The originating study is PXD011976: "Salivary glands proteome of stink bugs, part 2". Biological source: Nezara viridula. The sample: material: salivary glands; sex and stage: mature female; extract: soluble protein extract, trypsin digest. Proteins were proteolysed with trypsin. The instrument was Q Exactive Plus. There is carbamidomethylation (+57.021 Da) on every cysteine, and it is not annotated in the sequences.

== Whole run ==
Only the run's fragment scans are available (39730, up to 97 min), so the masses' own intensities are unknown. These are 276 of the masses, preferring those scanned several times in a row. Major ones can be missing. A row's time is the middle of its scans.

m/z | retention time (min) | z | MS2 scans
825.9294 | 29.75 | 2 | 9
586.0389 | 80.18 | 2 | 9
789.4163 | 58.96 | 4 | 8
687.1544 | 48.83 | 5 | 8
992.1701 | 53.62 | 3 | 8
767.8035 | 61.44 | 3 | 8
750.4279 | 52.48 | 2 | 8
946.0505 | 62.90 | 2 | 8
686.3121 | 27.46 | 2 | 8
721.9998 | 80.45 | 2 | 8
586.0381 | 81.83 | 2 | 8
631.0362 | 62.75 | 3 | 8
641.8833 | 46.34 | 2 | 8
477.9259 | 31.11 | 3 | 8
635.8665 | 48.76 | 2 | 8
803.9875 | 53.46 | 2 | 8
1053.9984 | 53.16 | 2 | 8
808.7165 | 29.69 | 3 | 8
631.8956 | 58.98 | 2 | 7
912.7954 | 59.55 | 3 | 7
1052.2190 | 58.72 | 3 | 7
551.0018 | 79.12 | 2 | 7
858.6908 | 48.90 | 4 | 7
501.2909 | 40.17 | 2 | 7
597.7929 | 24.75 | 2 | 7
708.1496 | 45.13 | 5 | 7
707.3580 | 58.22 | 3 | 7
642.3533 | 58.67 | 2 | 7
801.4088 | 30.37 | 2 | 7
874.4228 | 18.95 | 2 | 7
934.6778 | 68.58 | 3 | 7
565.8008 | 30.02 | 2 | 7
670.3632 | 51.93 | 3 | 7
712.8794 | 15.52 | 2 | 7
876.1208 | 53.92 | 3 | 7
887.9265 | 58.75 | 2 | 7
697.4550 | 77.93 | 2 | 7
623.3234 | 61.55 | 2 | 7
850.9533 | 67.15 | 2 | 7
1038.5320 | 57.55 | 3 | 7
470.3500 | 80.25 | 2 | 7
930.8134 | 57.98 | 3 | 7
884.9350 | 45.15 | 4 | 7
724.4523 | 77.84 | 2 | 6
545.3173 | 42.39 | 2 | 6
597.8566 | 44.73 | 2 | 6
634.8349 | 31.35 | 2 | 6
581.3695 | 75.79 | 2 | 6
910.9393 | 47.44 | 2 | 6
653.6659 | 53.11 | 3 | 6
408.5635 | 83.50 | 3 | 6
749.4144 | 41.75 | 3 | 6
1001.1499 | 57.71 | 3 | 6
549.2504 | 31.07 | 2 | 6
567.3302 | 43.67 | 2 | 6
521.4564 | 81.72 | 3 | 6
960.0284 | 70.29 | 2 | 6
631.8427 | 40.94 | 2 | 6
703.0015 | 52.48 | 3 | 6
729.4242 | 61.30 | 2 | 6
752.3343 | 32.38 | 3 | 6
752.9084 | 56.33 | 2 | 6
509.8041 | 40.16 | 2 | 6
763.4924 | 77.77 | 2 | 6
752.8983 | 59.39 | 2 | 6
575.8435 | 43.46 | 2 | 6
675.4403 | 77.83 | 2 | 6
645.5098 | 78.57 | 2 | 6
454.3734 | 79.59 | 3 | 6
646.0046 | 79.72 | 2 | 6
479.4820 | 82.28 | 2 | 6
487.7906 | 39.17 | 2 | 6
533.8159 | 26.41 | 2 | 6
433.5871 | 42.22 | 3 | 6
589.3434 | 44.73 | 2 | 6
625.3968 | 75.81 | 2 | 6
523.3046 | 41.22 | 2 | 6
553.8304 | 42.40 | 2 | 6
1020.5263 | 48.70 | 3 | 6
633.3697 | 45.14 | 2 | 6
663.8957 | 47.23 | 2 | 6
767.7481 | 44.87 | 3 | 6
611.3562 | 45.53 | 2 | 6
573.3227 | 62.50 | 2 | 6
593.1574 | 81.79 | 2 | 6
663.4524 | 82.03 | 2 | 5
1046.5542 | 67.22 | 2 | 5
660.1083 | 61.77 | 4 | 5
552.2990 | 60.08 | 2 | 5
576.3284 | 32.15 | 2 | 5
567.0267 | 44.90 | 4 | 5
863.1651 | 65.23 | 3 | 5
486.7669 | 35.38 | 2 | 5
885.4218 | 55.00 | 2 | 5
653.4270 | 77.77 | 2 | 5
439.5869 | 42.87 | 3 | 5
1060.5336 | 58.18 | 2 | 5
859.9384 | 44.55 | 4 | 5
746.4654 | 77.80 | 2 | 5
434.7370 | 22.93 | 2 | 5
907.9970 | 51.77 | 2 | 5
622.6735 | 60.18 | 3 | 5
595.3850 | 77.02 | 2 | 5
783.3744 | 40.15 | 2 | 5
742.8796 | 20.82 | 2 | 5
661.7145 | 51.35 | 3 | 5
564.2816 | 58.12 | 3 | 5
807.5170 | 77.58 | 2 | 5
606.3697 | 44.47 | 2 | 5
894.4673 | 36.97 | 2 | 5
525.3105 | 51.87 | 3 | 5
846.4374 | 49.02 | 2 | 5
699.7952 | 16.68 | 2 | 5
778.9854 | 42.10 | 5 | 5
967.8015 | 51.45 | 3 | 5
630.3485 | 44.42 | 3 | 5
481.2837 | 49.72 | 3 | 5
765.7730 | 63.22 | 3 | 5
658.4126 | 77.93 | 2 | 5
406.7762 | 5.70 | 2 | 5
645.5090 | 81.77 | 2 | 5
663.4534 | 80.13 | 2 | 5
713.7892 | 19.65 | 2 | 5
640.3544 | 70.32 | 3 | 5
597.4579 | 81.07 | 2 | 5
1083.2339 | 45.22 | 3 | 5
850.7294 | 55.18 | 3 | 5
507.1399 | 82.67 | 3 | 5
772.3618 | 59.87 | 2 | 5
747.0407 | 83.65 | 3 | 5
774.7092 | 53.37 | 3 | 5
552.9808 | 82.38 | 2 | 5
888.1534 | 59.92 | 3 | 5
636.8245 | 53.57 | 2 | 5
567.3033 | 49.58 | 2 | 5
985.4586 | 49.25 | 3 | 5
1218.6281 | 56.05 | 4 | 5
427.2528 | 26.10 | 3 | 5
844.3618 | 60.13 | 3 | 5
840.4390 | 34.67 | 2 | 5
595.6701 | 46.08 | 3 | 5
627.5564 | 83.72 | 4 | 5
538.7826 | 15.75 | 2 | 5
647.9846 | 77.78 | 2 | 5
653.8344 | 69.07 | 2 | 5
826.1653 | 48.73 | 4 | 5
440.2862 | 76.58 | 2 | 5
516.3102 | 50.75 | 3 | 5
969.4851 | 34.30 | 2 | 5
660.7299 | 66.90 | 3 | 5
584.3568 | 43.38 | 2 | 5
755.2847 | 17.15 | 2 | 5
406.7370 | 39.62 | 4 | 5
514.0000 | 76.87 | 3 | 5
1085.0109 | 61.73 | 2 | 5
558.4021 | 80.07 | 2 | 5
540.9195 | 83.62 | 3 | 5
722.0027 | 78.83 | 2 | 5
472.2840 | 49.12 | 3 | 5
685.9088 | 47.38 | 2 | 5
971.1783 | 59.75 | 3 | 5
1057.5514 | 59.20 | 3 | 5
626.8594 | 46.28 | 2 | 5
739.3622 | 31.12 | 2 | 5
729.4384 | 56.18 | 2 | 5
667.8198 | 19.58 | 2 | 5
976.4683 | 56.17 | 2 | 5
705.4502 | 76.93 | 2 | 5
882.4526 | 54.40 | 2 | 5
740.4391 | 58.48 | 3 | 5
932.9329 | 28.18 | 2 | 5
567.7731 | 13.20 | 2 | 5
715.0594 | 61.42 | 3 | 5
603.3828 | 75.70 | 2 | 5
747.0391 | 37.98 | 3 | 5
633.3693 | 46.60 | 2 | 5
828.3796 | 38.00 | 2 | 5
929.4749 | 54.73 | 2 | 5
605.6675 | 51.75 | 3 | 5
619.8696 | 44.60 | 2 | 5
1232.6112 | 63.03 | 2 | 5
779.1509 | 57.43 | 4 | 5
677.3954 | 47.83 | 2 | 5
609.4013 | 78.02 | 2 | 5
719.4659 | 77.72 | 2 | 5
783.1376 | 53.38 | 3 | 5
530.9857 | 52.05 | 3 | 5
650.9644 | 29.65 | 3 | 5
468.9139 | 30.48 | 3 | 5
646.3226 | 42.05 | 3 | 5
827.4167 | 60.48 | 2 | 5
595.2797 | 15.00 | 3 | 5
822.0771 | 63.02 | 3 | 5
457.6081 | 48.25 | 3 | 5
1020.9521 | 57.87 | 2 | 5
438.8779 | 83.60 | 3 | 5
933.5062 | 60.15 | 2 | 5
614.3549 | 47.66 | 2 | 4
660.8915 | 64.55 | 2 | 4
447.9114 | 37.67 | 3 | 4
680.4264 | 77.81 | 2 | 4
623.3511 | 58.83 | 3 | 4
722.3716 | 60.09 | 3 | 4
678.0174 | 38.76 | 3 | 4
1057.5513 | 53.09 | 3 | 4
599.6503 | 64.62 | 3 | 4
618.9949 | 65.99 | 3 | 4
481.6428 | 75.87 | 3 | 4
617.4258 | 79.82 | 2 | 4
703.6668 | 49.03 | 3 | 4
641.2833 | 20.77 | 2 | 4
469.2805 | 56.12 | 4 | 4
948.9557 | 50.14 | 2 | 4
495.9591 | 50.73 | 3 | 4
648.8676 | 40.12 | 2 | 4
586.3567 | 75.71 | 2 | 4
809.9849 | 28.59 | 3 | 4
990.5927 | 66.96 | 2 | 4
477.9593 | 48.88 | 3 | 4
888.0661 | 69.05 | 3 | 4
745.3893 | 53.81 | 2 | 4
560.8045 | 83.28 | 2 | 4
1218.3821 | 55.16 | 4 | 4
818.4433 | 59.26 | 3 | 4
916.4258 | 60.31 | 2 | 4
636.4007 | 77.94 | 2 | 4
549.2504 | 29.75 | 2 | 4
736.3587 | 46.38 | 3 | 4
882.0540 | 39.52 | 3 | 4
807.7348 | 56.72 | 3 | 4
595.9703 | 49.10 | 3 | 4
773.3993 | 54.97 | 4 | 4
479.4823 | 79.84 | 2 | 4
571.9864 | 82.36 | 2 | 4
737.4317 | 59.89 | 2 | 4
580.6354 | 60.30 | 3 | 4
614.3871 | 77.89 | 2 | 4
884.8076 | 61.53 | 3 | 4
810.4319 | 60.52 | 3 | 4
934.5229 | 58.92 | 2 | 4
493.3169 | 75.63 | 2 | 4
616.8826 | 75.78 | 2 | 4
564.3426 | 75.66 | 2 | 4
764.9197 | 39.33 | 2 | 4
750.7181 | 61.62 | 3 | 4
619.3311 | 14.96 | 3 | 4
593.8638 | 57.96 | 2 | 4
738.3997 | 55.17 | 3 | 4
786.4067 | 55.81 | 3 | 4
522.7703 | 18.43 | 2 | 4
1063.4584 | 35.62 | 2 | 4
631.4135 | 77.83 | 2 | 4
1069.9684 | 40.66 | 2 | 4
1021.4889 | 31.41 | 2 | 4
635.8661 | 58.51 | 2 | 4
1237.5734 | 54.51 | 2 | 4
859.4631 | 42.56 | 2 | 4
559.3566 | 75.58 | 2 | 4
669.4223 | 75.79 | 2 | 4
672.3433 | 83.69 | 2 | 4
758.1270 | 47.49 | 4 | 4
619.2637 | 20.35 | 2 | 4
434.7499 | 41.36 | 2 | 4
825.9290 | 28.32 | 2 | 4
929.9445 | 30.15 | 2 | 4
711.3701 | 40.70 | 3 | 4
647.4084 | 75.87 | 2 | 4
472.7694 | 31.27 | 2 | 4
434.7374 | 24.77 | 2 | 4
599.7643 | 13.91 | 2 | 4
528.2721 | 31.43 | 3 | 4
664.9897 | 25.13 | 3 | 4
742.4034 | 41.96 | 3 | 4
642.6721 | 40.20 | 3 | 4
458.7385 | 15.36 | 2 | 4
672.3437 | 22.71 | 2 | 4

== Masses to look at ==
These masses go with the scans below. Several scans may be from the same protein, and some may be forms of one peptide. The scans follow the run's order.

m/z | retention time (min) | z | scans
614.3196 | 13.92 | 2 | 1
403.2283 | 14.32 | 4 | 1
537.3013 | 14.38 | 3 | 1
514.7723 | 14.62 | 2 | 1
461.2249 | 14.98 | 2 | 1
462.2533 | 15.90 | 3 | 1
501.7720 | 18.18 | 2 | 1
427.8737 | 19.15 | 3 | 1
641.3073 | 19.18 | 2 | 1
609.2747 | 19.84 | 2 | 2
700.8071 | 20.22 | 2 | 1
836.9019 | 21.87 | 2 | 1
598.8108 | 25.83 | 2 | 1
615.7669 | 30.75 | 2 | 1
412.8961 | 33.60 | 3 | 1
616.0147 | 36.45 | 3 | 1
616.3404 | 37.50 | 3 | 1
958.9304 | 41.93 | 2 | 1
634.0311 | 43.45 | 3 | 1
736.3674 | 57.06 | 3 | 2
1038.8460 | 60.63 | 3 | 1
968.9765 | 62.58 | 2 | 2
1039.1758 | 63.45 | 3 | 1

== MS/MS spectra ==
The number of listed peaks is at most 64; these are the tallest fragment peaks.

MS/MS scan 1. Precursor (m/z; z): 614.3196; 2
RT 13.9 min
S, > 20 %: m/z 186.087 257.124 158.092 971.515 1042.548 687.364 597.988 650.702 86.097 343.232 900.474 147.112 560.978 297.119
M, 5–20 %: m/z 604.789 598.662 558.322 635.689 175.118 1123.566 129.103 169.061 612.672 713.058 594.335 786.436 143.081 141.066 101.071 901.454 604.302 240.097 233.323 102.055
Leading candidate: NAAANVESQPVK
Confidence in the match: very high, 99%
From: 26S proteasome non-ATPase regulatory subunit 4 (NEZAVI_LOCUS937, A0A9P0E8W6)
Peak assignments: b2 = 186.087 | b3 = 257.124 | a2 = 158.092 | y9 = 971.515 | y10 = 1042.548 | y6 = 687.364 | y3 = 343.232 | y8 = 900.474 | y1 = 147.112 | y5 = 558.322 | y1-18 = 129.103 | b2-17 = 169.061 | y7 = 786.436 | AA internal = 143.081 | immonium Q = 101.071 | b3-17 = 240.097 | immonium E = 102.055

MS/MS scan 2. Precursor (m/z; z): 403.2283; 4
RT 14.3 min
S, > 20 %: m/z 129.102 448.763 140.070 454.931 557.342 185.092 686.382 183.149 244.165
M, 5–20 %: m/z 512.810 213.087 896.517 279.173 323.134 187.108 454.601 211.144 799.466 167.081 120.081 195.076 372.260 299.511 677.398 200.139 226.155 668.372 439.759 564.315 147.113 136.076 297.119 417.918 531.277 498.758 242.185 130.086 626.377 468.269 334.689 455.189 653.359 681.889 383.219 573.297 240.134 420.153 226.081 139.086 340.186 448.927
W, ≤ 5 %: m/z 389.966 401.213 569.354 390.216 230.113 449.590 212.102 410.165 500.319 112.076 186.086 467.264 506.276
Leading candidate: ETQNLKPLEGQKPK
Confidence in the match: very high, 99%
From: Hyaluronan/mRNA-binding protein domain-containing protein (NEZAVI_LOCUS3838, A0A9P0E978)
Peak assignments: y1-18 = 129.102 | y8^2+ = 448.763 | y5 = 557.342 | y6 = 686.382 | y2 = 244.165 | y9^2+ = 512.810 | b2-18 = 213.087 | y8 = 896.517 | y5^2+ = 279.173 | y7 = 799.466 | y3 = 372.260 | y8^3+ = 299.511 | y2-18 = 226.155 | y6-18 = 668.372 | y8-18^2+ = 439.759 | y1 = 147.113 | y11^3+ = 417.918 | y1-17 = 130.086 | y11^2+ = 626.377 | y6-18^2+ = 334.689 | b4-18 = 455.189 | PLEGQK internal = 653.359 | y12-17^2+ = 681.889 | PLE internal = 340.186 | y10^2+ = 569.354 | y4 = 500.319

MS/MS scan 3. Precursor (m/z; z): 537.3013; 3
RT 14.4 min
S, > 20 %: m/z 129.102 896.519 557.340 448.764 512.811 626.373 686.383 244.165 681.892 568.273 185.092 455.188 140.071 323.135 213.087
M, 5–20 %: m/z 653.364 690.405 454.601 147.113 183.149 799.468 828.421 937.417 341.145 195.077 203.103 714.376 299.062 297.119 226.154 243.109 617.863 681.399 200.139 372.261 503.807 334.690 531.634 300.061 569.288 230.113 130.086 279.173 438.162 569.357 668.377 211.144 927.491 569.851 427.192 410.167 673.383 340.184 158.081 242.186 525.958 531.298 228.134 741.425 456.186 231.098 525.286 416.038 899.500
The same neutral mass as scan 2, in a different charge state and at about the same time. Recurring here: that scan's y5^2+, y6, y7, y8, y8^2+, y9^2+, y10^2+ and y11^2+.
Leading candidate: ETQNLKPLEGQKPK
Confidence in the match: very high, 99%
From: Hyaluronan/mRNA-binding protein domain-containing protein (NEZAVI_LOCUS3838, A0A9P0E978)
Peak assignments: y1-18 = 129.102 | y8 = 896.519 | y5 = 557.340 | y8^2+ = 448.764 | y9^2+ = 512.811 | y11^2+ = 626.373 | y6 = 686.383 | y2 = 244.165 | y12-17^2+ = 681.892 | b5-18 = 568.273 | b4-18 = 455.188 | b2-18 = 213.087 | PLEGQK internal = 653.364 | y12^2+ = 690.405 | y1 = 147.113 | PL-28 internal = 183.149 | y7 = 799.468 | b3-18 = 341.145 | a2 = 203.103 | b6 = 714.376 | y2-18 = 226.154 | QN internal = 243.109 | y11-17^2+ = 617.863 | y12-18^2+ = 681.399 | NL-28 internal = 200.139 | y3 = 372.261 | y9-18^2+ = 503.807 | y6-18^2+ = 334.690 | p-18^3+ isotope = 531.634 | TQ internal = 230.113 | y1-17 = 130.086 | y5^2+ = 279.173 | y10^2+ = 569.357 | y6-18 = 668.377 | PL internal = 211.144 | PLE internal = 340.184 | LK internal = 242.186 | p-18^3+ = 531.298 | NL internal = 228.134 | b2 = 231.098

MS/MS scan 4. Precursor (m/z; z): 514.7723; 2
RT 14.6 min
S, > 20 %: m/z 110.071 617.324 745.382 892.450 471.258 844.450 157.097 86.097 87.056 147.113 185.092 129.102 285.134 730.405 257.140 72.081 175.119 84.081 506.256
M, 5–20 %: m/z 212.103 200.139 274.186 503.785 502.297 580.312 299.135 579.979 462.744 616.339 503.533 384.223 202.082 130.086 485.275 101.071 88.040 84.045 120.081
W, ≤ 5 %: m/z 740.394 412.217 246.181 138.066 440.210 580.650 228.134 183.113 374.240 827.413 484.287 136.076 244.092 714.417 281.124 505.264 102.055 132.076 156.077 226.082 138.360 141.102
Leading candidate: SPNIDQQVK
Confidence in the match: very high, 99%
From: Inositol polyphosphate-related phosphatase domain-containing protein (NEZAVI_LOCUS7551, A0A9P0MGR6)
Peak assignments: y5 = 617.324 | y8^2+ = 471.258 | y7 = 844.450 | a2 = 157.097 | immonium L/I = 86.097 | immonium N = 87.056 | y1 = 147.113 | b2 = 185.092 | y1-18 = 129.102 | y6 = 730.405 | immonium V = 72.081 | immonium K-17 = 84.081 | p-17^2+ = 506.256 | PN internal = 212.103 | NI-28 internal = 200.139 | y4 = 502.297 | b3 = 299.135 | y8-17^2+ = 462.744 | a4 = 384.223 | y1-17 = 130.086 | y4-17 = 485.275 | immonium Q = 101.071 | immonium D = 88.040 | immonium Q-17 = 84.045 | b4 = 412.217 | y2 = 246.181 | PNID internal = 440.210 | NI internal = 228.134 | y3 = 374.240 | y4-18 = 484.287 | DQ internal = 244.092 | b3-18 = 281.124

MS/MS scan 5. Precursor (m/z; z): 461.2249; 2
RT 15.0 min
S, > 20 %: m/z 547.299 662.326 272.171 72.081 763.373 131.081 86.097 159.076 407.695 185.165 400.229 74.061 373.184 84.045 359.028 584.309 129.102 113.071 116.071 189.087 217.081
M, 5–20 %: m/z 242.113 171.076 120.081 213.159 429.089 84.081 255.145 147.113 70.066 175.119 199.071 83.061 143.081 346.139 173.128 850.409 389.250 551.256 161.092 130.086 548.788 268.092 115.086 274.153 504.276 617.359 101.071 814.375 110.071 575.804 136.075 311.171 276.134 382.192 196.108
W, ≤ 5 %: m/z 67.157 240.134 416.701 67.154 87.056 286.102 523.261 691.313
Leading candidate: ASTDFQPR
Confidence in the match: very high, 99%
From: Hyaluronan/mRNA-binding protein domain-containing protein (NEZAVI_LOCUS3838, A0A9P0E978)
Peak assignments: y4 = 547.299 | y5 = 662.326 | y2 = 272.171 | y6 = 763.373 | a2 = 131.081 | b2 = 159.076 | y3 = 400.229 | immonium T = 74.061 | y6-18^2+ = 373.184 | immonium Q-17 = 84.045 | ST internal = 189.087 | TD internal = 217.081 | b3-18 = 242.113 | ST-18 internal = 171.076 | immonium F = 120.081 | y2-17 = 255.145 | immonium P = 70.066 | y1 = 175.119 | TD-18 internal = 199.071 | y7 = 850.409 | ST-28 internal = 161.092 | y4^2+ = 274.153 | immonium Q = 101.071 | FQ internal = 276.134 | y6^2+ = 382.192 | y7-18^2+ = 416.701

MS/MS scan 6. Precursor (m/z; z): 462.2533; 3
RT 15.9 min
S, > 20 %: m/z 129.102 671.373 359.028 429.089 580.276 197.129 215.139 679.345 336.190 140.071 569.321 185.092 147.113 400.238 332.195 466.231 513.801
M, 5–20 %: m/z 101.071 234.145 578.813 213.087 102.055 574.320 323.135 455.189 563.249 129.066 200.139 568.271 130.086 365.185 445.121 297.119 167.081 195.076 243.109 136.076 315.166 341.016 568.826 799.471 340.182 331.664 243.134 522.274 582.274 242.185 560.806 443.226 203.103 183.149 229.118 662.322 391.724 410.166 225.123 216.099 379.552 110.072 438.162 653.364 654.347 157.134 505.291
Compared with scan 3, this peptide measures about 225.14 Da lighter. Shared peaks include scan 3's y1. Shifted by that mass, divided by the ion's charge: scan 3's y5 to 332.195 (y3 here), y7 to 574.320 (y5 here), y8 to 671.373 (y6 here), y8^2+ to 336.190 (y6^2+ here), y9^2+ to 400.238 (y7^2+ here).
Leading candidate: ETQNLKPLEGQK
Confidence in the match: very high, 99%
From: Hyaluronan/mRNA-binding protein domain-containing protein (NEZAVI_LOCUS3838, A0A9P0E978)
Peak assignments: y1-18 = 129.102 | y6 = 671.373 | y6^2+ = 336.190 | y10-17^2+ = 569.321 | y1 = 147.113 | y7^2+ = 400.238 | y3 = 332.195 | y9^2+ = 513.801 | immonium Q = 101.071 | b2-18 = 213.087 | a1 = 102.055 | y5 = 574.320 | b4-18 = 455.189 | b5-18 = 568.271 | y1-17 = 130.086 | y3-17 = 315.166 | y10-18^2+ = 568.826 | y7 = 799.471 | y4-18 = 443.226 | a2 = 203.103 | y7-17^2+ = 391.724 | y6-18 = 653.364 | y6-17 = 654.347 | y9-17^2+ = 505.291

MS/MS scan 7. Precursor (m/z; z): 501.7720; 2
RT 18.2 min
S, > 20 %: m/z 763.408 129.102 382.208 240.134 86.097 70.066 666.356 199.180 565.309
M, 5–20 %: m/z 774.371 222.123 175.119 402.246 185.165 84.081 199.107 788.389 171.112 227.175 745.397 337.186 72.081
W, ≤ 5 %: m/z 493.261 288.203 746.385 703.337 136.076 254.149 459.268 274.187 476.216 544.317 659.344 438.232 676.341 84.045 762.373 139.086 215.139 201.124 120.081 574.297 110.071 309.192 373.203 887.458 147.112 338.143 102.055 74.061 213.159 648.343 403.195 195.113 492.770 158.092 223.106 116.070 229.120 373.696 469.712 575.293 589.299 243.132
Leading candidate: (pyro)-QKPTYNIR
Confidence in the match: very high, 99%
From: Hyaluronan/mRNA-binding protein domain-containing protein (NEZAVI_LOCUS3838, A0A9P0E978)
Peak assignments: y6 = 763.408 | y6^2+ = 382.208 | b2 = 240.134 | immonium L/I = 86.097 | immonium P = 70.066 | y5 = 666.356 | y4 = 565.309 | b2-18 = 222.123 | y1 = 175.119 | y3 = 402.246 | immonium K-17 = 84.081 | PT internal = 199.107 | PT-28 internal = 171.112 | y6-18 = 745.397 | b3 = 337.186 | p-17^2+ = 493.261 | y2 = 288.203 | y6-17 = 746.385 | immonium Y = 136.076 | PTYN internal = 476.216 | b4 = 438.232 | a1 = 84.045 | a3 = 309.192 | y6-18^2+ = 373.203 | immonium T = 74.061 | y5-18 = 648.343 | p-18^2+ = 492.770 | y1-17 = 158.092 | b2-17 = 223.106 | y6-17^2+ = 373.696 | PTYNI internal = 589.299
Looks chimeric with: LIAEDVQGR (2+, m/z 500.77): b2 = 227.175 | y4 = 459.268 | y5 = 574.297 | y6 = 703.337 | y7 = 774.371 | y8 = 887.458

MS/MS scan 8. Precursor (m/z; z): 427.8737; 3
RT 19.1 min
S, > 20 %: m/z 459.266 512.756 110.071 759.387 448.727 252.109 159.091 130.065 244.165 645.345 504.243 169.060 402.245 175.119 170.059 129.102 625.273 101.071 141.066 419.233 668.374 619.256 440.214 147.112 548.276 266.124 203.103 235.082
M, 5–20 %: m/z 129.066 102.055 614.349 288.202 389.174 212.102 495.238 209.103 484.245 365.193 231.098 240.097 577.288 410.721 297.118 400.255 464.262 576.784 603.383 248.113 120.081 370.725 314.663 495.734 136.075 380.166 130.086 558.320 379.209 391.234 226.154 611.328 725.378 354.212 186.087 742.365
Leading candidate: EGAGAHNWGNLR
Confidence in the match: very high, 99%
From: Hyaluronan/mRNA-binding protein domain-containing protein (NEZAVI_LOCUS3838, A0A9P0E978)
Peak assignments: y4 = 459.266 | y9^2+ = 512.756 | immonium H = 110.071 | y6 = 759.387 | y7^2+ = 448.727 | HN internal = 252.109 | immonium W = 159.091 | y5 = 645.345 | y9-17^2+ = 504.243 | b2-18 = 169.060 | y3 = 402.245 | y1 = 175.119 | GA-28 internal = 101.071 | b7-18 = 619.256 | y7-17^2+ = 440.214 | y10^2+ = 548.276 | GAH internal = 266.124 | GA internal = 129.066 | a1 = 102.055 | y2 = 288.202 | AH internal = 209.103 | y8^2+ = 484.245 | b3-18 = 240.097 | y11^2+ isotope = 577.288 | b4-18 = 297.118 | y11^2+ = 576.784 | y5-17^2+ = 314.663 | GAHN internal = 380.166 | GAG internal = 186.087 | y6-17 = 742.365

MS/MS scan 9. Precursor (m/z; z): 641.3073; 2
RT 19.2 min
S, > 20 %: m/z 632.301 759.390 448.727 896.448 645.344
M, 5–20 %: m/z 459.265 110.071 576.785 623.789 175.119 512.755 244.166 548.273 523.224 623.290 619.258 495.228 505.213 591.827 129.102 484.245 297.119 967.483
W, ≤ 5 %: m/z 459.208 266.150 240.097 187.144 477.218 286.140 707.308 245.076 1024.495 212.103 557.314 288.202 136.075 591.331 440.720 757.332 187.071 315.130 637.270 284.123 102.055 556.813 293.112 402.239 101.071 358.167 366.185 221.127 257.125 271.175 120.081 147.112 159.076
The same neutral mass as scan 8, in a different charge state and at about the same time. The peaks in common include that scan's y4, y5, y6, y7^2+, y8^2+, y9^2+, y10^2+ and y11^2+.
Leading candidate: EGAGAHNWGNLR
Confidence in the match: very high, 99%
From: Hyaluronan/mRNA-binding protein domain-containing protein (NEZAVI_LOCUS3838, A0A9P0E978)
Peak assignments: p-18^2+ = 632.301 | y6 = 759.390 | y7^2+ = 448.727 | y7 = 896.448 | y5 = 645.344 | y4 = 459.265 | immonium H = 110.071 | y11^2+ = 576.785 | y1 = 175.119 | y9^2+ = 512.755 | y10^2+ = 548.273 | b6 = 523.224 | b7-18 = 619.258 | a6 = 495.228 | b6-18 = 505.213 | y8^2+ = 484.245 | b4-18 = 297.119 | y8 = 967.483 | b3-18 = 240.097 | y9 = 1024.495 | y2 = 288.202 | b2 = 187.071 | b4 = 315.130 | b7 = 637.270 | a1 = 102.055 | GAGA internal = 257.125 | y2-17 = 271.175 | a2 = 159.076

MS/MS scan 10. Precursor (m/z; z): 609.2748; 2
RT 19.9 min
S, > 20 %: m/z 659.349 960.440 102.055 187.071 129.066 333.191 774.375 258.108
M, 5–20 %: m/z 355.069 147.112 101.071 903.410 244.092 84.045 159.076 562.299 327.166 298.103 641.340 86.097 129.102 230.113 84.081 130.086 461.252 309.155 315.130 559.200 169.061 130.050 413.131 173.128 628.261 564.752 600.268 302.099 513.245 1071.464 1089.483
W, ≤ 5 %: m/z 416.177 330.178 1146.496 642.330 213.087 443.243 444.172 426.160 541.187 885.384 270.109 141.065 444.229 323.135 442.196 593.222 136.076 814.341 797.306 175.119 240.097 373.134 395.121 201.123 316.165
Leading candidate: AGEGEDPTQWK
Confidence in the match: very high, 99%
From: Hyaluronan/mRNA-binding protein domain-containing protein (NEZAVI_LOCUS3838, A0A9P0E978)
Peak assignments: y5 = 659.349 | y8 = 960.440 | immonium E = 102.055 | GE internal = 187.071 | b2 = 129.066 | y2 = 333.191 | y6 = 774.375 | b3 = 258.108 | y1 = 147.112 | a2 = 101.071 | y7 = 903.410 | GEG internal = 244.092 | immonium E-18 = 84.045 | GE-28 internal = 159.076 | y4 = 562.299 | PTQ internal = 327.166 | y5-18 = 641.340 | y1-18 = 129.102 | a3 = 230.113 | immonium K-17 = 84.081 | y1-17 = 130.086 | y3 = 461.252 | PTQ-18 internal = 309.155 | b4 = 315.130 | b6 = 559.200 | GE-18 internal = 169.061 | y10-18^2+ = 564.752 | p-18^2+ = 600.268 | GED internal = 302.099 | PTQW internal = 513.245 | y9-18 = 1071.464 | y9 = 1089.483 | a5 = 416.177 | y5^2+ = 330.178 | y10 = 1146.496 | y5-17 = 642.330 | DP internal = 213.087 | b5 = 444.172 | b5-18 = 426.160 | b6-18 = 541.187 | y3-17 = 444.229 | b3-18 = 240.097 | GEGE internal = 373.134 | y2-17 = 316.165

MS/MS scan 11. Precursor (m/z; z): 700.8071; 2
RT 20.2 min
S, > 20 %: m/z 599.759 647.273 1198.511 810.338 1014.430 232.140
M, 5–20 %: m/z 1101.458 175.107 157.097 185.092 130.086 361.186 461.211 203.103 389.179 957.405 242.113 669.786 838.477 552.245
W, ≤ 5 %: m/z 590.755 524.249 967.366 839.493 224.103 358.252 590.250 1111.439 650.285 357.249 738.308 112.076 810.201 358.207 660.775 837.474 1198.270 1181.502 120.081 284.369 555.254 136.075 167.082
Leading candidate: TTPSGFYGEGGDGR
Confidence in the match: very high, 99%
From: Hyaluronan/mRNA-binding protein domain-containing protein (NEZAVI_LOCUS3838, A0A9P0E978)
Peak assignments: y12^2+ = 599.759 | y7 = 647.273 | y12 = 1198.511 | y8 = 810.338 | y10 = 1014.430 | y2 = 232.140 | y11 = 1101.458 | a2 = 175.107 | b2-18 = 185.092 | y5 = 461.211 | b2 = 203.103 | PSGF internal = 389.179 | y9 = 957.405 | PSG internal = 242.113 | PSGFY internal = 552.245 | y12-18^2+ = 590.755 | PSG-18 internal = 224.103 | y6 = 590.250 | y13^2+ = 650.285 | immonium F = 120.081 | immonium Y = 136.075

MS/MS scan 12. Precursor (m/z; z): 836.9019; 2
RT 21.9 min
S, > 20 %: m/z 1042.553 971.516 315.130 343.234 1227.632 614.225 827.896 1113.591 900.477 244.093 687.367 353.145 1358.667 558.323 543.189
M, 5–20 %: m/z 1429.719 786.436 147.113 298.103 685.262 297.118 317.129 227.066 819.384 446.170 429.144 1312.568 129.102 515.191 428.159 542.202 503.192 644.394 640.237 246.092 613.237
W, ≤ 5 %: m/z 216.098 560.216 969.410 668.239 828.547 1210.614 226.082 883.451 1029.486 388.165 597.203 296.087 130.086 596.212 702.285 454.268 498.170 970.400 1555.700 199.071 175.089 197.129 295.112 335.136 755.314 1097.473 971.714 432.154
Compared with scan 1, this peptide measures about 445.16 Da heavier. Shared peaks include scan 1's y1, y3, y5, y6, y7, y8, y9 and y10. Moved by the same mass: scan 1's b3 to 702.285 (b7 here).
Leading candidate: QDAMNAAANVESQPVK
Confidence in the match: very high, 99%
From: 26S proteasome non-ATPase regulatory subunit 4 (NEZAVI_LOCUS937, A0A9P0E8W6)
Peak assignments: y10 = 1042.553 | y9 = 971.516 | b3 = 315.130 | y3 = 343.234 | y12 = 1227.632 | b6-17 = 614.225 | p-18^2+ = 827.896 | y11 = 1113.591 | y8 = 900.477 | b2 = 244.093 | y6 = 687.367 | y13 = 1358.667 | y5 = 558.323 | b5-17 = 543.189 | y14 = 1429.719 | y7 = 786.436 | y1 = 147.113 | b3-17 = 298.103 | b7-17 = 685.262 | b3-18 = 297.118 | AMN internal = 317.129 | b2-17 = 227.066 | b4 = 446.170 | b4-17 = 429.144 | b13-18 = 1312.568 | y1-18 = 129.102 | b4-18 = 428.159 | b5-18 = 542.202 | MN internal = 246.092 | b6-18 = 613.237 | a2 = 216.098 | b5 = 560.216 | b10-17 = 969.410 | y12-17 = 1210.614 | b2-18 = 226.082 | y8-17 = 883.451 | AMNA internal = 388.165 | y1-17 = 130.086 | b7 = 702.285 | y4-17 = 454.268 | PV internal = 197.129 | b8-18 = 755.314 | b11-18 = 1097.473 | DAMN internal = 432.154

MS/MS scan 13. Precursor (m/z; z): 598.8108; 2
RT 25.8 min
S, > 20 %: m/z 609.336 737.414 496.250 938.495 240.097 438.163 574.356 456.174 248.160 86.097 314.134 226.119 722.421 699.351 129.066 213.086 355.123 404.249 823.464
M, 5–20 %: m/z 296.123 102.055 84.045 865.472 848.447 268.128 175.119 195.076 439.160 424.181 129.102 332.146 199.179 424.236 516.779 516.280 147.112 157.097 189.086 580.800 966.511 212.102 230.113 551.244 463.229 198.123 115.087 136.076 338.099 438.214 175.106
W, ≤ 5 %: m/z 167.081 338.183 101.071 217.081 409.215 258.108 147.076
Leading candidate: (ac)-STTQYGIGVTK
Confidence in the match: very high, 99%
From: Hyaluronan/mRNA-binding protein domain-containing protein (NEZAVI_LOCUS3838, A0A9P0E978)
Peak assignments: y7 = 737.414 | y6 = 574.356 | y2 = 248.160 | immonium L/I = 86.097 | b3-18 = 314.134 | b2-18 = 213.086 | y4 = 404.249 | a1 = 102.055 | immonium Q-17 = 84.045 | y8 = 865.472 | y8-17 = 848.447 | y1-18 = 129.102 | b3 = 332.146 | y8-18^2+ = 424.236 | y1 = 147.112 | y9 = 966.511 | immonium Y = 136.076 | immonium Q = 101.071

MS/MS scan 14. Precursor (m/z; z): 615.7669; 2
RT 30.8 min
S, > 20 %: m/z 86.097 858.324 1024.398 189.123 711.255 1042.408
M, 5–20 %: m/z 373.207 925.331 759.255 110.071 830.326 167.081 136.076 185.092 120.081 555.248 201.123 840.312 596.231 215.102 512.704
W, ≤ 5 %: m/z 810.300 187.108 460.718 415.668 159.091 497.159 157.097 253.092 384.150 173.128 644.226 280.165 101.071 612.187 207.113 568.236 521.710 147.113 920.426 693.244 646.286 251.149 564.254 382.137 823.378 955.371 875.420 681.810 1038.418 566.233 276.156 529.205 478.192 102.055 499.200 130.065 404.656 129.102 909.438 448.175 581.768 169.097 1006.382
Leading candidate: VDDEHDFPSLG
Confidence in the match: very high, 99%
From: Hyaluronan/mRNA-binding protein domain-containing protein (NEZAVI_LOCUS3838, A0A9P0E978)
Peak assignments: immonium L/I = 86.097 | b7 = 858.324 | b9-18 = 1024.398 | y2 = 189.123 | b6 = 711.255 | b9 = 1042.408 | y4 = 373.207 | immonium H = 110.071 | a7 = 830.326 | PS-18 internal = 167.081 | PS internal = 185.092 | immonium F = 120.081 | SL internal = 201.123 | b7-18 = 840.312 | b5 = 596.231 | b2 = 215.102 | b9-18^2+ = 512.704 | a2 = 187.108 | DDEH internal = 497.159 | PS-28 internal = 157.097 | HD internal = 253.092 | SL-28 internal = 173.128 | a5 = 568.236 | b9^2+ = 521.710 | b6-18 = 693.244 | DEH internal = 382.137 | b8 = 955.371 | y10^2+ = 566.233 | y3 = 276.156 | EHDF internal = 529.205 | b8^2+ = 478.192 | immonium E = 102.055

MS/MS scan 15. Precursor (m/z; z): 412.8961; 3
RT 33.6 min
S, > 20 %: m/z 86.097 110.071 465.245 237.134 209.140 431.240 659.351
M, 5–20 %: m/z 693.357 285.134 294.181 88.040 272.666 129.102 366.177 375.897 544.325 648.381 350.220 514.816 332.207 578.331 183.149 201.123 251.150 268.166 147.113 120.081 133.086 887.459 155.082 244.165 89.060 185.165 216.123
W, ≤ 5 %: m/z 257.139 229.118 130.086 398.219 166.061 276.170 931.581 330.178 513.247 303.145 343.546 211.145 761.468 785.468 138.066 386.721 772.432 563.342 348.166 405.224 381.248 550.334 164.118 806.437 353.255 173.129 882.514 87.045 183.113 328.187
Leading candidate: HVLDIDIHFK
Confidence in the match: very high, 99%
From: Hyaluronan/mRNA-binding protein domain-containing protein (NEZAVI_LOCUS3838, A0A9P0E978)
Peak assignments: immonium L/I = 86.097 | immonium H = 110.071 | b4 = 465.245 | b2 = 237.134 | a2 = 209.140 | y3 = 431.240 | y5 = 659.351 | b6 = 693.357 | HF internal = 285.134 | y2 = 294.181 | immonium D = 88.040 | y4^2+ = 272.666 | y1-18 = 129.102 | DIH internal = 366.177 | y4 = 544.325 | b3 = 350.220 | b3-18 = 332.207 | b5 = 578.331 | LD-28 internal = 201.123 | IH internal = 251.150 | y1 = 147.113 | immonium F = 120.081 | y7 = 887.459 | y3^2+ = 216.123 | HF-28 internal = 257.139 | LD internal = 229.118 | y1-17 = 130.086 | IHF internal = 398.219 | y2-18 = 276.170 | y5^2+ = 330.178 | DIHF internal = 513.247 | y6^2+ = 386.721 | y6 = 772.432 | a5 = 550.334 | b7 = 806.437 | VLD internal = 328.187

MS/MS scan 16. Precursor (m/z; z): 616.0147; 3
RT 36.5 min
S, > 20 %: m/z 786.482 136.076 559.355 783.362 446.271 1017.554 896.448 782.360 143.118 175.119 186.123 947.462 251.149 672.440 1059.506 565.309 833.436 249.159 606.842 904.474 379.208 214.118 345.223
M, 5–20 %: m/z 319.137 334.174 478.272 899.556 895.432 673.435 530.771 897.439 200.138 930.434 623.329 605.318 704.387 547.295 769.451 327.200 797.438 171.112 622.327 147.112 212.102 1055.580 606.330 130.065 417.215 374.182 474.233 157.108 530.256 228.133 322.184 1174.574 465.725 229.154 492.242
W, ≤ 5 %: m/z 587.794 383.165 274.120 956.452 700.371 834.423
Leading candidate: LHQVSPNGNINLLTGIR
Confidence in the match: very high, 99%
From: 26S proteasome non-ATPase regulatory subunit 4 (NEZAVI_LOCUS937, A0A9P0E8W6)
Peak assignments: y7 = 786.482 | y5 = 559.355 | y4 = 446.271 | GI-28 internal = 143.118 | y1 = 175.119 | b9 = 947.462 | b2 = 251.149 | y6 = 672.440 | b5 = 565.309 | b8 = 833.436 | b3 = 379.208 | y3 = 345.223 | b4 = 478.272 | y8 = 899.556 | b10^2+ = 530.771 | QV-28 internal = 200.138 | b9-17 = 930.434 | b5-18 = 547.295 | y7-17 = 769.451 | GI internal = 171.112 | PN internal = 212.102 | b8^2+ = 417.215 | b9^2+ = 474.233 | y1-18 = 157.108 | QV internal = 228.133 | b11 = 1174.574 | b9-17^2+ = 465.725 | b11^2+ = 587.794 | PNGN internal = 383.165

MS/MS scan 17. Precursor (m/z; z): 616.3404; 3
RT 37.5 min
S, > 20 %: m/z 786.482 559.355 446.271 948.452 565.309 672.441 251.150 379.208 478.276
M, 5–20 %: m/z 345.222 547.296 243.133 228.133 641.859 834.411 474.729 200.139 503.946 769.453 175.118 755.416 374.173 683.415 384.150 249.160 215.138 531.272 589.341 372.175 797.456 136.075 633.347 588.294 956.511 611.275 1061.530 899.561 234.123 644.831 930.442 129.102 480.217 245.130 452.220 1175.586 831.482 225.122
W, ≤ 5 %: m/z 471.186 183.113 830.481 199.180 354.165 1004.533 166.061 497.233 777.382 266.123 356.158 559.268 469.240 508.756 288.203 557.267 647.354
Compared with scan 16, this peptide measures about 0.98 Da heavier. The peaks in common include that scan's b5, y1, y3, y4, y5, y6, y7 and y8. Shifted by that mass, divided by the ion's charge: scan 16's b8 to 834.411, b9 to 948.452, b9^2+ to 474.729, b10^2+ to 531.272, b11^2+ to 588.294.
Leading candidate: LHQVSPN(deam)GNINLLTGIR
Confidence in the match: high, 95%
From: 26S proteasome non-ATPase regulatory subunit 4 (NEZAVI_LOCUS937, A0A9P0E8W6)
Peak assignments: y7 = 786.482 | y5 = 559.355 | y4 = 446.271 | b9 = 948.452 | b5 = 565.309 | y6 = 672.441 | b2 = 251.150 | b3 = 379.208 | b4 = 478.276 | y3 = 345.222 | b5-18 = 547.296 | QV internal = 228.133 | y12^2+ = 641.859 | b8 = 834.411 | b9^2+ = 474.729 | QV-28 internal = 200.139 | y7-17 = 769.453 | y1 = 175.118 | PN(deam)GN internal = 384.150 | LT internal = 215.138 | b10^2+ = 531.272 | y12-17^2+ = 633.347 | b11^2+ = 588.294 | PN(deam)GNIN internal = 611.275 | b10 = 1061.530 | y8 = 899.561 | b12^2+ = 644.831 | b9-18 = 930.442 | b11 = 1175.586 | PN(deam)GNI internal = 497.233 | b7 = 777.382 | HQ internal = 266.123 | y2 = 288.203

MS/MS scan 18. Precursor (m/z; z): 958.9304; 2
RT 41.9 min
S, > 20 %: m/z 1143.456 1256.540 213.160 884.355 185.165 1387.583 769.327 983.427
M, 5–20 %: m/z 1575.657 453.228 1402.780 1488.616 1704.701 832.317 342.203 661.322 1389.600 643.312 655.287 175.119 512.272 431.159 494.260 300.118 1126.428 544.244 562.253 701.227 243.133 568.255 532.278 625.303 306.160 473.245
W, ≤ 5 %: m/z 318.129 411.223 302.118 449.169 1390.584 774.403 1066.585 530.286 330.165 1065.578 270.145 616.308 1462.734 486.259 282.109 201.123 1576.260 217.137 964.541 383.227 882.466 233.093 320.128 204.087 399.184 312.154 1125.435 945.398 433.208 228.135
Leading candidate: VLESTMICVDNSDFMR
Confidence in the match: very high, 99%
From: 26S proteasome non-ATPase regulatory subunit 4 (NEZAVI_LOCUS937, A0A9P0E8W6)
Peak assignments: y9 = 1143.456 | y10 = 1256.540 | b2 = 213.160 | y7 = 884.355 | a2 = 185.165 | y11 = 1387.583 | y6 = 769.327 | y8 = 983.427 | y13 = 1575.657 | y3 = 453.228 | y12 = 1488.616 | y14 = 1704.701 | b3 = 342.203 | b6 = 661.322 | b6-18 = 643.312 | y5 = 655.287 | y1 = 175.119 | b5-18 = 512.272 | EST-18 internal = 300.118 | y9-17 = 1126.428 | LE internal = 243.133 | y4 = 568.255 | y2 = 306.160 | EST internal = 318.129 | b4-18 = 411.223 | STM-18 internal = 302.118 | ESTM internal = 449.169 | b7 = 774.403 | b5 = 530.286 | LES internal = 330.165 | TM internal = 233.093 | STM internal = 320.128 | LES-18 internal = 312.154 | y9-18 = 1125.435 | STMI internal = 433.208

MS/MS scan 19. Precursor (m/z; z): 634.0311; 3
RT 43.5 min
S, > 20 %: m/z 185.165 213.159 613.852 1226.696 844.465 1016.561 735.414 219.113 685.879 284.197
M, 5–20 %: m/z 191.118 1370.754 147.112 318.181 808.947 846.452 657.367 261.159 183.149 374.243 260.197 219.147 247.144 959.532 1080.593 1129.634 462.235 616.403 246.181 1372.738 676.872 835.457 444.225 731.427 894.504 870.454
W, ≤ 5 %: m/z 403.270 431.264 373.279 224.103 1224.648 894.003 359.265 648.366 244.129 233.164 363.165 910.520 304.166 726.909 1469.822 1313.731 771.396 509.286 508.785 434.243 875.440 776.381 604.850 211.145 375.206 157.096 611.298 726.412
Leading candidate: IVAFVGSPIGLDDKELVK
Confidence in the match: very high, 99%
From: 26S proteasome non-ATPase regulatory subunit 4 (NEZAVI_LOCUS937, A0A9P0E8W6)
Peak assignments: a2 = 185.165 | b2 = 213.159 | y11^2+ = 613.852 | y11 = 1226.696 | y16^2+ = 844.465 | y9 = 1016.561 | y14^2+ = 735.414 | AF internal = 219.113 | y13^2+ = 685.879 | b3 = 284.197 | AF-28 internal = 191.118 | y13 = 1370.754 | y1 = 147.112 | VAF internal = 318.181 | y15^2+ = 808.947 | y7 = 846.452 | y12^2+ = 657.367 | PI-28 internal = 183.149 | FV-28 internal = 219.147 | FV internal = 247.144 | y8 = 959.532 | y10 = 1129.634 | y5 = 616.403 | y2 = 246.181 | y13-18^2+ = 676.872 | y16-18^2+ = 835.457 | y6 = 731.427 | y17^2+ isotope = 894.504 | a4 = 403.270 | b4 = 431.264 | y17^2+ = 894.003 | y3 = 359.265 | y12-18^2+ = 648.366 | DK internal = 244.129 | FVG internal = 304.166 | y14 = 1469.822 | y12 = 1313.731 | y9^2+ isotope = 509.286 | y9^2+ = 508.785 | y11-18^2+ = 604.850 | PI internal = 211.145 | VG internal = 157.096 | y14-18^2+ = 726.412

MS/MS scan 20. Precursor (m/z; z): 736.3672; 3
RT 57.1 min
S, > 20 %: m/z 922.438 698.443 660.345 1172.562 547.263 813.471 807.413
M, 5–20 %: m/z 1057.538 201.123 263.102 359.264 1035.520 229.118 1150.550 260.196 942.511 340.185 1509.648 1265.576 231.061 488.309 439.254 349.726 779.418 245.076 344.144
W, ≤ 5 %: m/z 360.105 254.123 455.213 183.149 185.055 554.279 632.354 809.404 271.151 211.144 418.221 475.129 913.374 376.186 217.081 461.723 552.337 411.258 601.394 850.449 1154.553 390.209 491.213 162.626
Leading candidate: NRFELFDIDDEDPLEVLK
Confidence in the match: very high, 99%
From: Hyaluronan/mRNA-binding protein domain-containing protein (NEZAVI_LOCUS3838, A0A9P0E978)
Peak assignments: b7 = 922.438 | y6 = 698.443 | b5 = 660.345 | y10 = 1172.562 | b4 = 547.263 | y7 = 813.471 | b6 = 807.413 | y9 = 1057.538 | DI-28 internal = 201.123 | FD internal = 263.102 | y3 = 359.264 | b8 = 1035.520 | DI internal = 229.118 | b9 = 1150.550 | y2 = 260.196 | y8 = 942.511 | PLE internal = 340.185 | b12 = 1509.648 | b10 = 1265.576 | DD internal = 231.061 | y4 = 488.309 | PLEV internal = 439.254 | y6^2+ = 349.726 | a6 = 779.418 | DE internal = 245.076 | DID internal = 344.144 | DDE internal = 360.105 | b2-17 = 254.123 | EDPL internal = 455.213 | PL-28 internal = 183.149 | a5 = 632.354 | b2 = 271.151 | PL internal = 211.144 | b3 = 418.221 | DDED internal = 475.129 | LFD internal = 376.186 | DE-28 internal = 217.081 | b7^2+ = 461.723 | PLEVL internal = 552.337 | y5 = 601.394 | y10-18 = 1154.553 | FDID internal = 491.213

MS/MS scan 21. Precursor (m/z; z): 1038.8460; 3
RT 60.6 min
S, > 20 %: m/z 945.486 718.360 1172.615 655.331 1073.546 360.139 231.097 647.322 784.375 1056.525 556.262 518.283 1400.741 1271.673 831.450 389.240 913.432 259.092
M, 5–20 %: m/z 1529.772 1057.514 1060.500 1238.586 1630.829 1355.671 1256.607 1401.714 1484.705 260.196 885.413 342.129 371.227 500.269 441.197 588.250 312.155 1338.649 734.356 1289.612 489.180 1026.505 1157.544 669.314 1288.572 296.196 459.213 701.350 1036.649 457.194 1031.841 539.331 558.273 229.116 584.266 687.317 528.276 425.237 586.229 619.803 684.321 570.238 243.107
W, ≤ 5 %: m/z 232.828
Leading candidate: TEEPVVETNGTVVETEEVVQNIAEEELK
Confidence in the match: very high, 99%
From: Hyaluronan/mRNA-binding protein domain-containing protein (NEZAVI_LOCUS3838, A0A9P0E978)
Peak assignments: y8 = 945.486 | y6 = 718.360 | y10 = 1172.615 | b6 = 655.331 | y9 = 1073.546 | b3 = 360.139 | b2 = 231.097 | y5 = 647.322 | b7 = 784.375 | y9-17 = 1056.525 | b5 = 556.262 | y4 = 518.283 | y12 = 1400.741 | y11 = 1271.673 | y7 = 831.450 | y3 = 389.240 | EE internal = 259.092 | y13 = 1529.772 | b12-18 = 1238.586 | y14 = 1630.829 | b13 = 1355.671 | b12 = 1256.607 | b14 = 1484.705 | y2 = 260.196 | b8 = 885.413 | b3-18 = 342.129 | y3-18 = 371.227 | y4-18 = 500.269 | b13-17 = 1338.649 | ETEE internal = 489.180 | b11 = 1157.544 | PVV internal = 296.196 | VETE internal = 459.213 | b4 = 457.194 | VE internal = 229.116 | y9-18^2+ = 528.276 | EPVV internal = 425.237

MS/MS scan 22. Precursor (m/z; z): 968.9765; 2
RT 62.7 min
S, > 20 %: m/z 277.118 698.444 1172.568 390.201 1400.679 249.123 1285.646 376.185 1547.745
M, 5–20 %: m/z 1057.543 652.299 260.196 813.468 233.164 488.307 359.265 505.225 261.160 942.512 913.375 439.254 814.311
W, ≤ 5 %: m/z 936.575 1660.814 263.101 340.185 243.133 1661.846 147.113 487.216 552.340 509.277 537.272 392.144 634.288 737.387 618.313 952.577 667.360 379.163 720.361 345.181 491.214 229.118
Compared with scan 20, this peptide measures about 270.14 Da lighter. Recurring here: that scan's y2, y3, y4, y6, y7, y8, y9 and y10. Moved by the same mass: that scan's b4 to 277.118 (b2 here), b5 to 390.201 (b3 here), b6 to 537.272 (b4 here), b7 to 652.299 (b5 here).
Leading candidate: FELFDIDDEDPLEVLK
Confidence in the match: very high, 99%
From: Hyaluronan/mRNA-binding protein domain-containing protein (NEZAVI_LOCUS3838, A0A9P0E978)
Peak assignments: b2 = 277.118 | y6 = 698.444 | y10 = 1172.568 | b3 = 390.201 | y12 = 1400.679 | a2 = 249.123 | y11 = 1285.646 | LFD internal = 376.185 | y13 = 1547.745 | y9 = 1057.543 | b5 = 652.299 | y2 = 260.196 | y7 = 813.468 | LF-28 internal = 233.164 | y4 = 488.307 | y3 = 359.265 | ELFD internal = 505.225 | LF internal = 261.160 | y8 = 942.512 | PLEV internal = 439.254 | y14 = 1660.814 | FD internal = 263.101 | PLE internal = 340.185 | EL internal = 243.133 | y1 = 147.113 | PLEVL internal = 552.340 | a4 = 509.277 | b4 = 537.272 | b5-18 = 634.288 | FDID internal = 491.214 | DI internal = 229.118

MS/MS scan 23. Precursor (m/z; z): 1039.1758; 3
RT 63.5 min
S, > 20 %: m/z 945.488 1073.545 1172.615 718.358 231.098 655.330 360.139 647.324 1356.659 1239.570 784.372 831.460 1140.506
Against scan 21, this peptide measures about 0.99 Da heavier. Recurring here: scan 21's b3, b6, b7, y5, y6, y8, y9 and y10. Shifted by that mass: that scan's b13 to 1356.659.
Leading candidate: TEEPVVETN(deam)GTVVETEEVVQNIAEEELK
Confidence in the match: high, 90%
From: Hyaluronan/mRNA-binding protein domain-containing protein (NEZAVI_LOCUS3838, A0A9P0E978)
Peak assignments: y8 = 945.488 | y9 = 1073.545 | y10 = 1172.615 | y6 = 718.358 | b2 = 231.098 | b6 = 655.330 | b3 = 360.139 | y5 = 647.324 | b13 = 1356.659 | b12-18 = 1239.570 | b7 = 784.372 | b11-18 = 1140.506

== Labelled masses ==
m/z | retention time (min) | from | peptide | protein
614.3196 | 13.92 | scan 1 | NAAANVESQPVK | 26S proteasome non-ATPase regulatory subunit 4 (A0A9P0E8W6)
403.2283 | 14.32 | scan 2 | ETQNLKPLEGQKPK | Hyaluronan/mRNA-binding protein domain-containing protein (A0A9P0E978)
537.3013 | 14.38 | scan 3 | ETQNLKPLEGQKPK | Hyaluronan/mRNA-binding protein domain-containing protein (A0A9P0E978)
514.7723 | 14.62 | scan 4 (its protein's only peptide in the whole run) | SPNIDQQVK | Inositol polyphosphate-related phosphatase domain-containing protein (A0A9P0MGR6) (rests on one peptide)
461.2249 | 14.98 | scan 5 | ASTDFQPR | Hyaluronan/mRNA-binding protein domain-containing protein (A0A9P0E978)
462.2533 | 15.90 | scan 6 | ETQNLKPLEGQK | Hyaluronan/mRNA-binding protein domain-containing protein (A0A9P0E978)
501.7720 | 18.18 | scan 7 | (pyro)-QKPTYNIR | Hyaluronan/mRNA-binding protein domain-containing protein (A0A9P0E978)
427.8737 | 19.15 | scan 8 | EGAGAHNWGNLR | Hyaluronan/mRNA-binding protein domain-containing protein (A0A9P0E978)
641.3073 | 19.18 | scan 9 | EGAGAHNWGNLR | Hyaluronan/mRNA-binding protein domain-containing protein (A0A9P0E978)
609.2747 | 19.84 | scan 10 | AGEGEDPTQWK | Hyaluronan/mRNA-binding protein domain-containing protein (A0A9P0E978)
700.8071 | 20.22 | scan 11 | TTPSGFYGEGGDGR | Hyaluronan/mRNA-binding protein domain-containing protein (A0A9P0E978)
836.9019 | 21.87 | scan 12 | QDAMNAAANVESQPVK | 26S proteasome non-ATPase regulatory subunit 4 (A0A9P0E8W6)
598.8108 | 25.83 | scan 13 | (ac)-STTQYGIGVTK | Hyaluronan/mRNA-binding protein domain-containing protein (A0A9P0E978)
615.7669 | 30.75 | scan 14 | VDDEHDFPSLG | Hyaluronan/mRNA-binding protein domain-containing protein (A0A9P0E978)
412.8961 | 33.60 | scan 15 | HVLDIDIHFK | Hyaluronan/mRNA-binding protein domain-containing protein (A0A9P0E978)
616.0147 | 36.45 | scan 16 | LHQVSPNGNINLLTGIR | 26S proteasome non-ATPase regulatory subunit 4 (A0A9P0E8W6)
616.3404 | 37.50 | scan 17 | LHQVSPN(deam)GNINLLTGIR | 26S proteasome non-ATPase regulatory subunit 4 (A0A9P0E8W6)
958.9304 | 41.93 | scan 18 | VLESTMICVDNSDFMR | 26S proteasome non-ATPase regulatory subunit 4 (A0A9P0E8W6)
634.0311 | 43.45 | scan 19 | IVAFVGSPIGLDDKELVK | 26S proteasome non-ATPase regulatory subunit 4 (A0A9P0E8W6)
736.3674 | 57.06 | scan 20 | NRFELFDIDDEDPLEVLK | Hyaluronan/mRNA-binding protein domain-containing protein (A0A9P0E978)
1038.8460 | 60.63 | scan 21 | TEEPVVETNGTVVETEEVVQNIAEEELK | Hyaluronan/mRNA-binding protein domain-containing protein (A0A9P0E978)
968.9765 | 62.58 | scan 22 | FELFDIDDEDPLEVLK | Hyaluronan/mRNA-binding protein domain-containing protein (A0A9P0E978)
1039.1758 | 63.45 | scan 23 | TEEPVVETN(deam)GTVVETEEVVQNIAEEELK | Hyaluronan/mRNA-binding protein domain-containing protein (A0A9P0E978)

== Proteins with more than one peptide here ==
- Scans 1, 12, 16, 17, 18 and 19: 5 peptides of 26S proteasome non-ATPase regulatory subunit 4 (NEZAVI_LOCUS937, A0A9P0E8W6). These scans cover residues 2-17, 74-90, 108-125 and 231-246 of its 366 residues.
- Scans 2, 3, 5, 6, 7, 8, 9, 10, 11, 13, 14, 15, 20, 21, 22 and 23: 13 peptides of Hyaluronan/mRNA-binding protein domain-containing protein (NEZAVI_LOCUS3838, A0A9P0E978). These scans cover residues 2-30, 69-82, 119-126, 144-157, 214-225, 247-274, 289-296, 298-308, 344-353 and 402-412 of its 412 residues.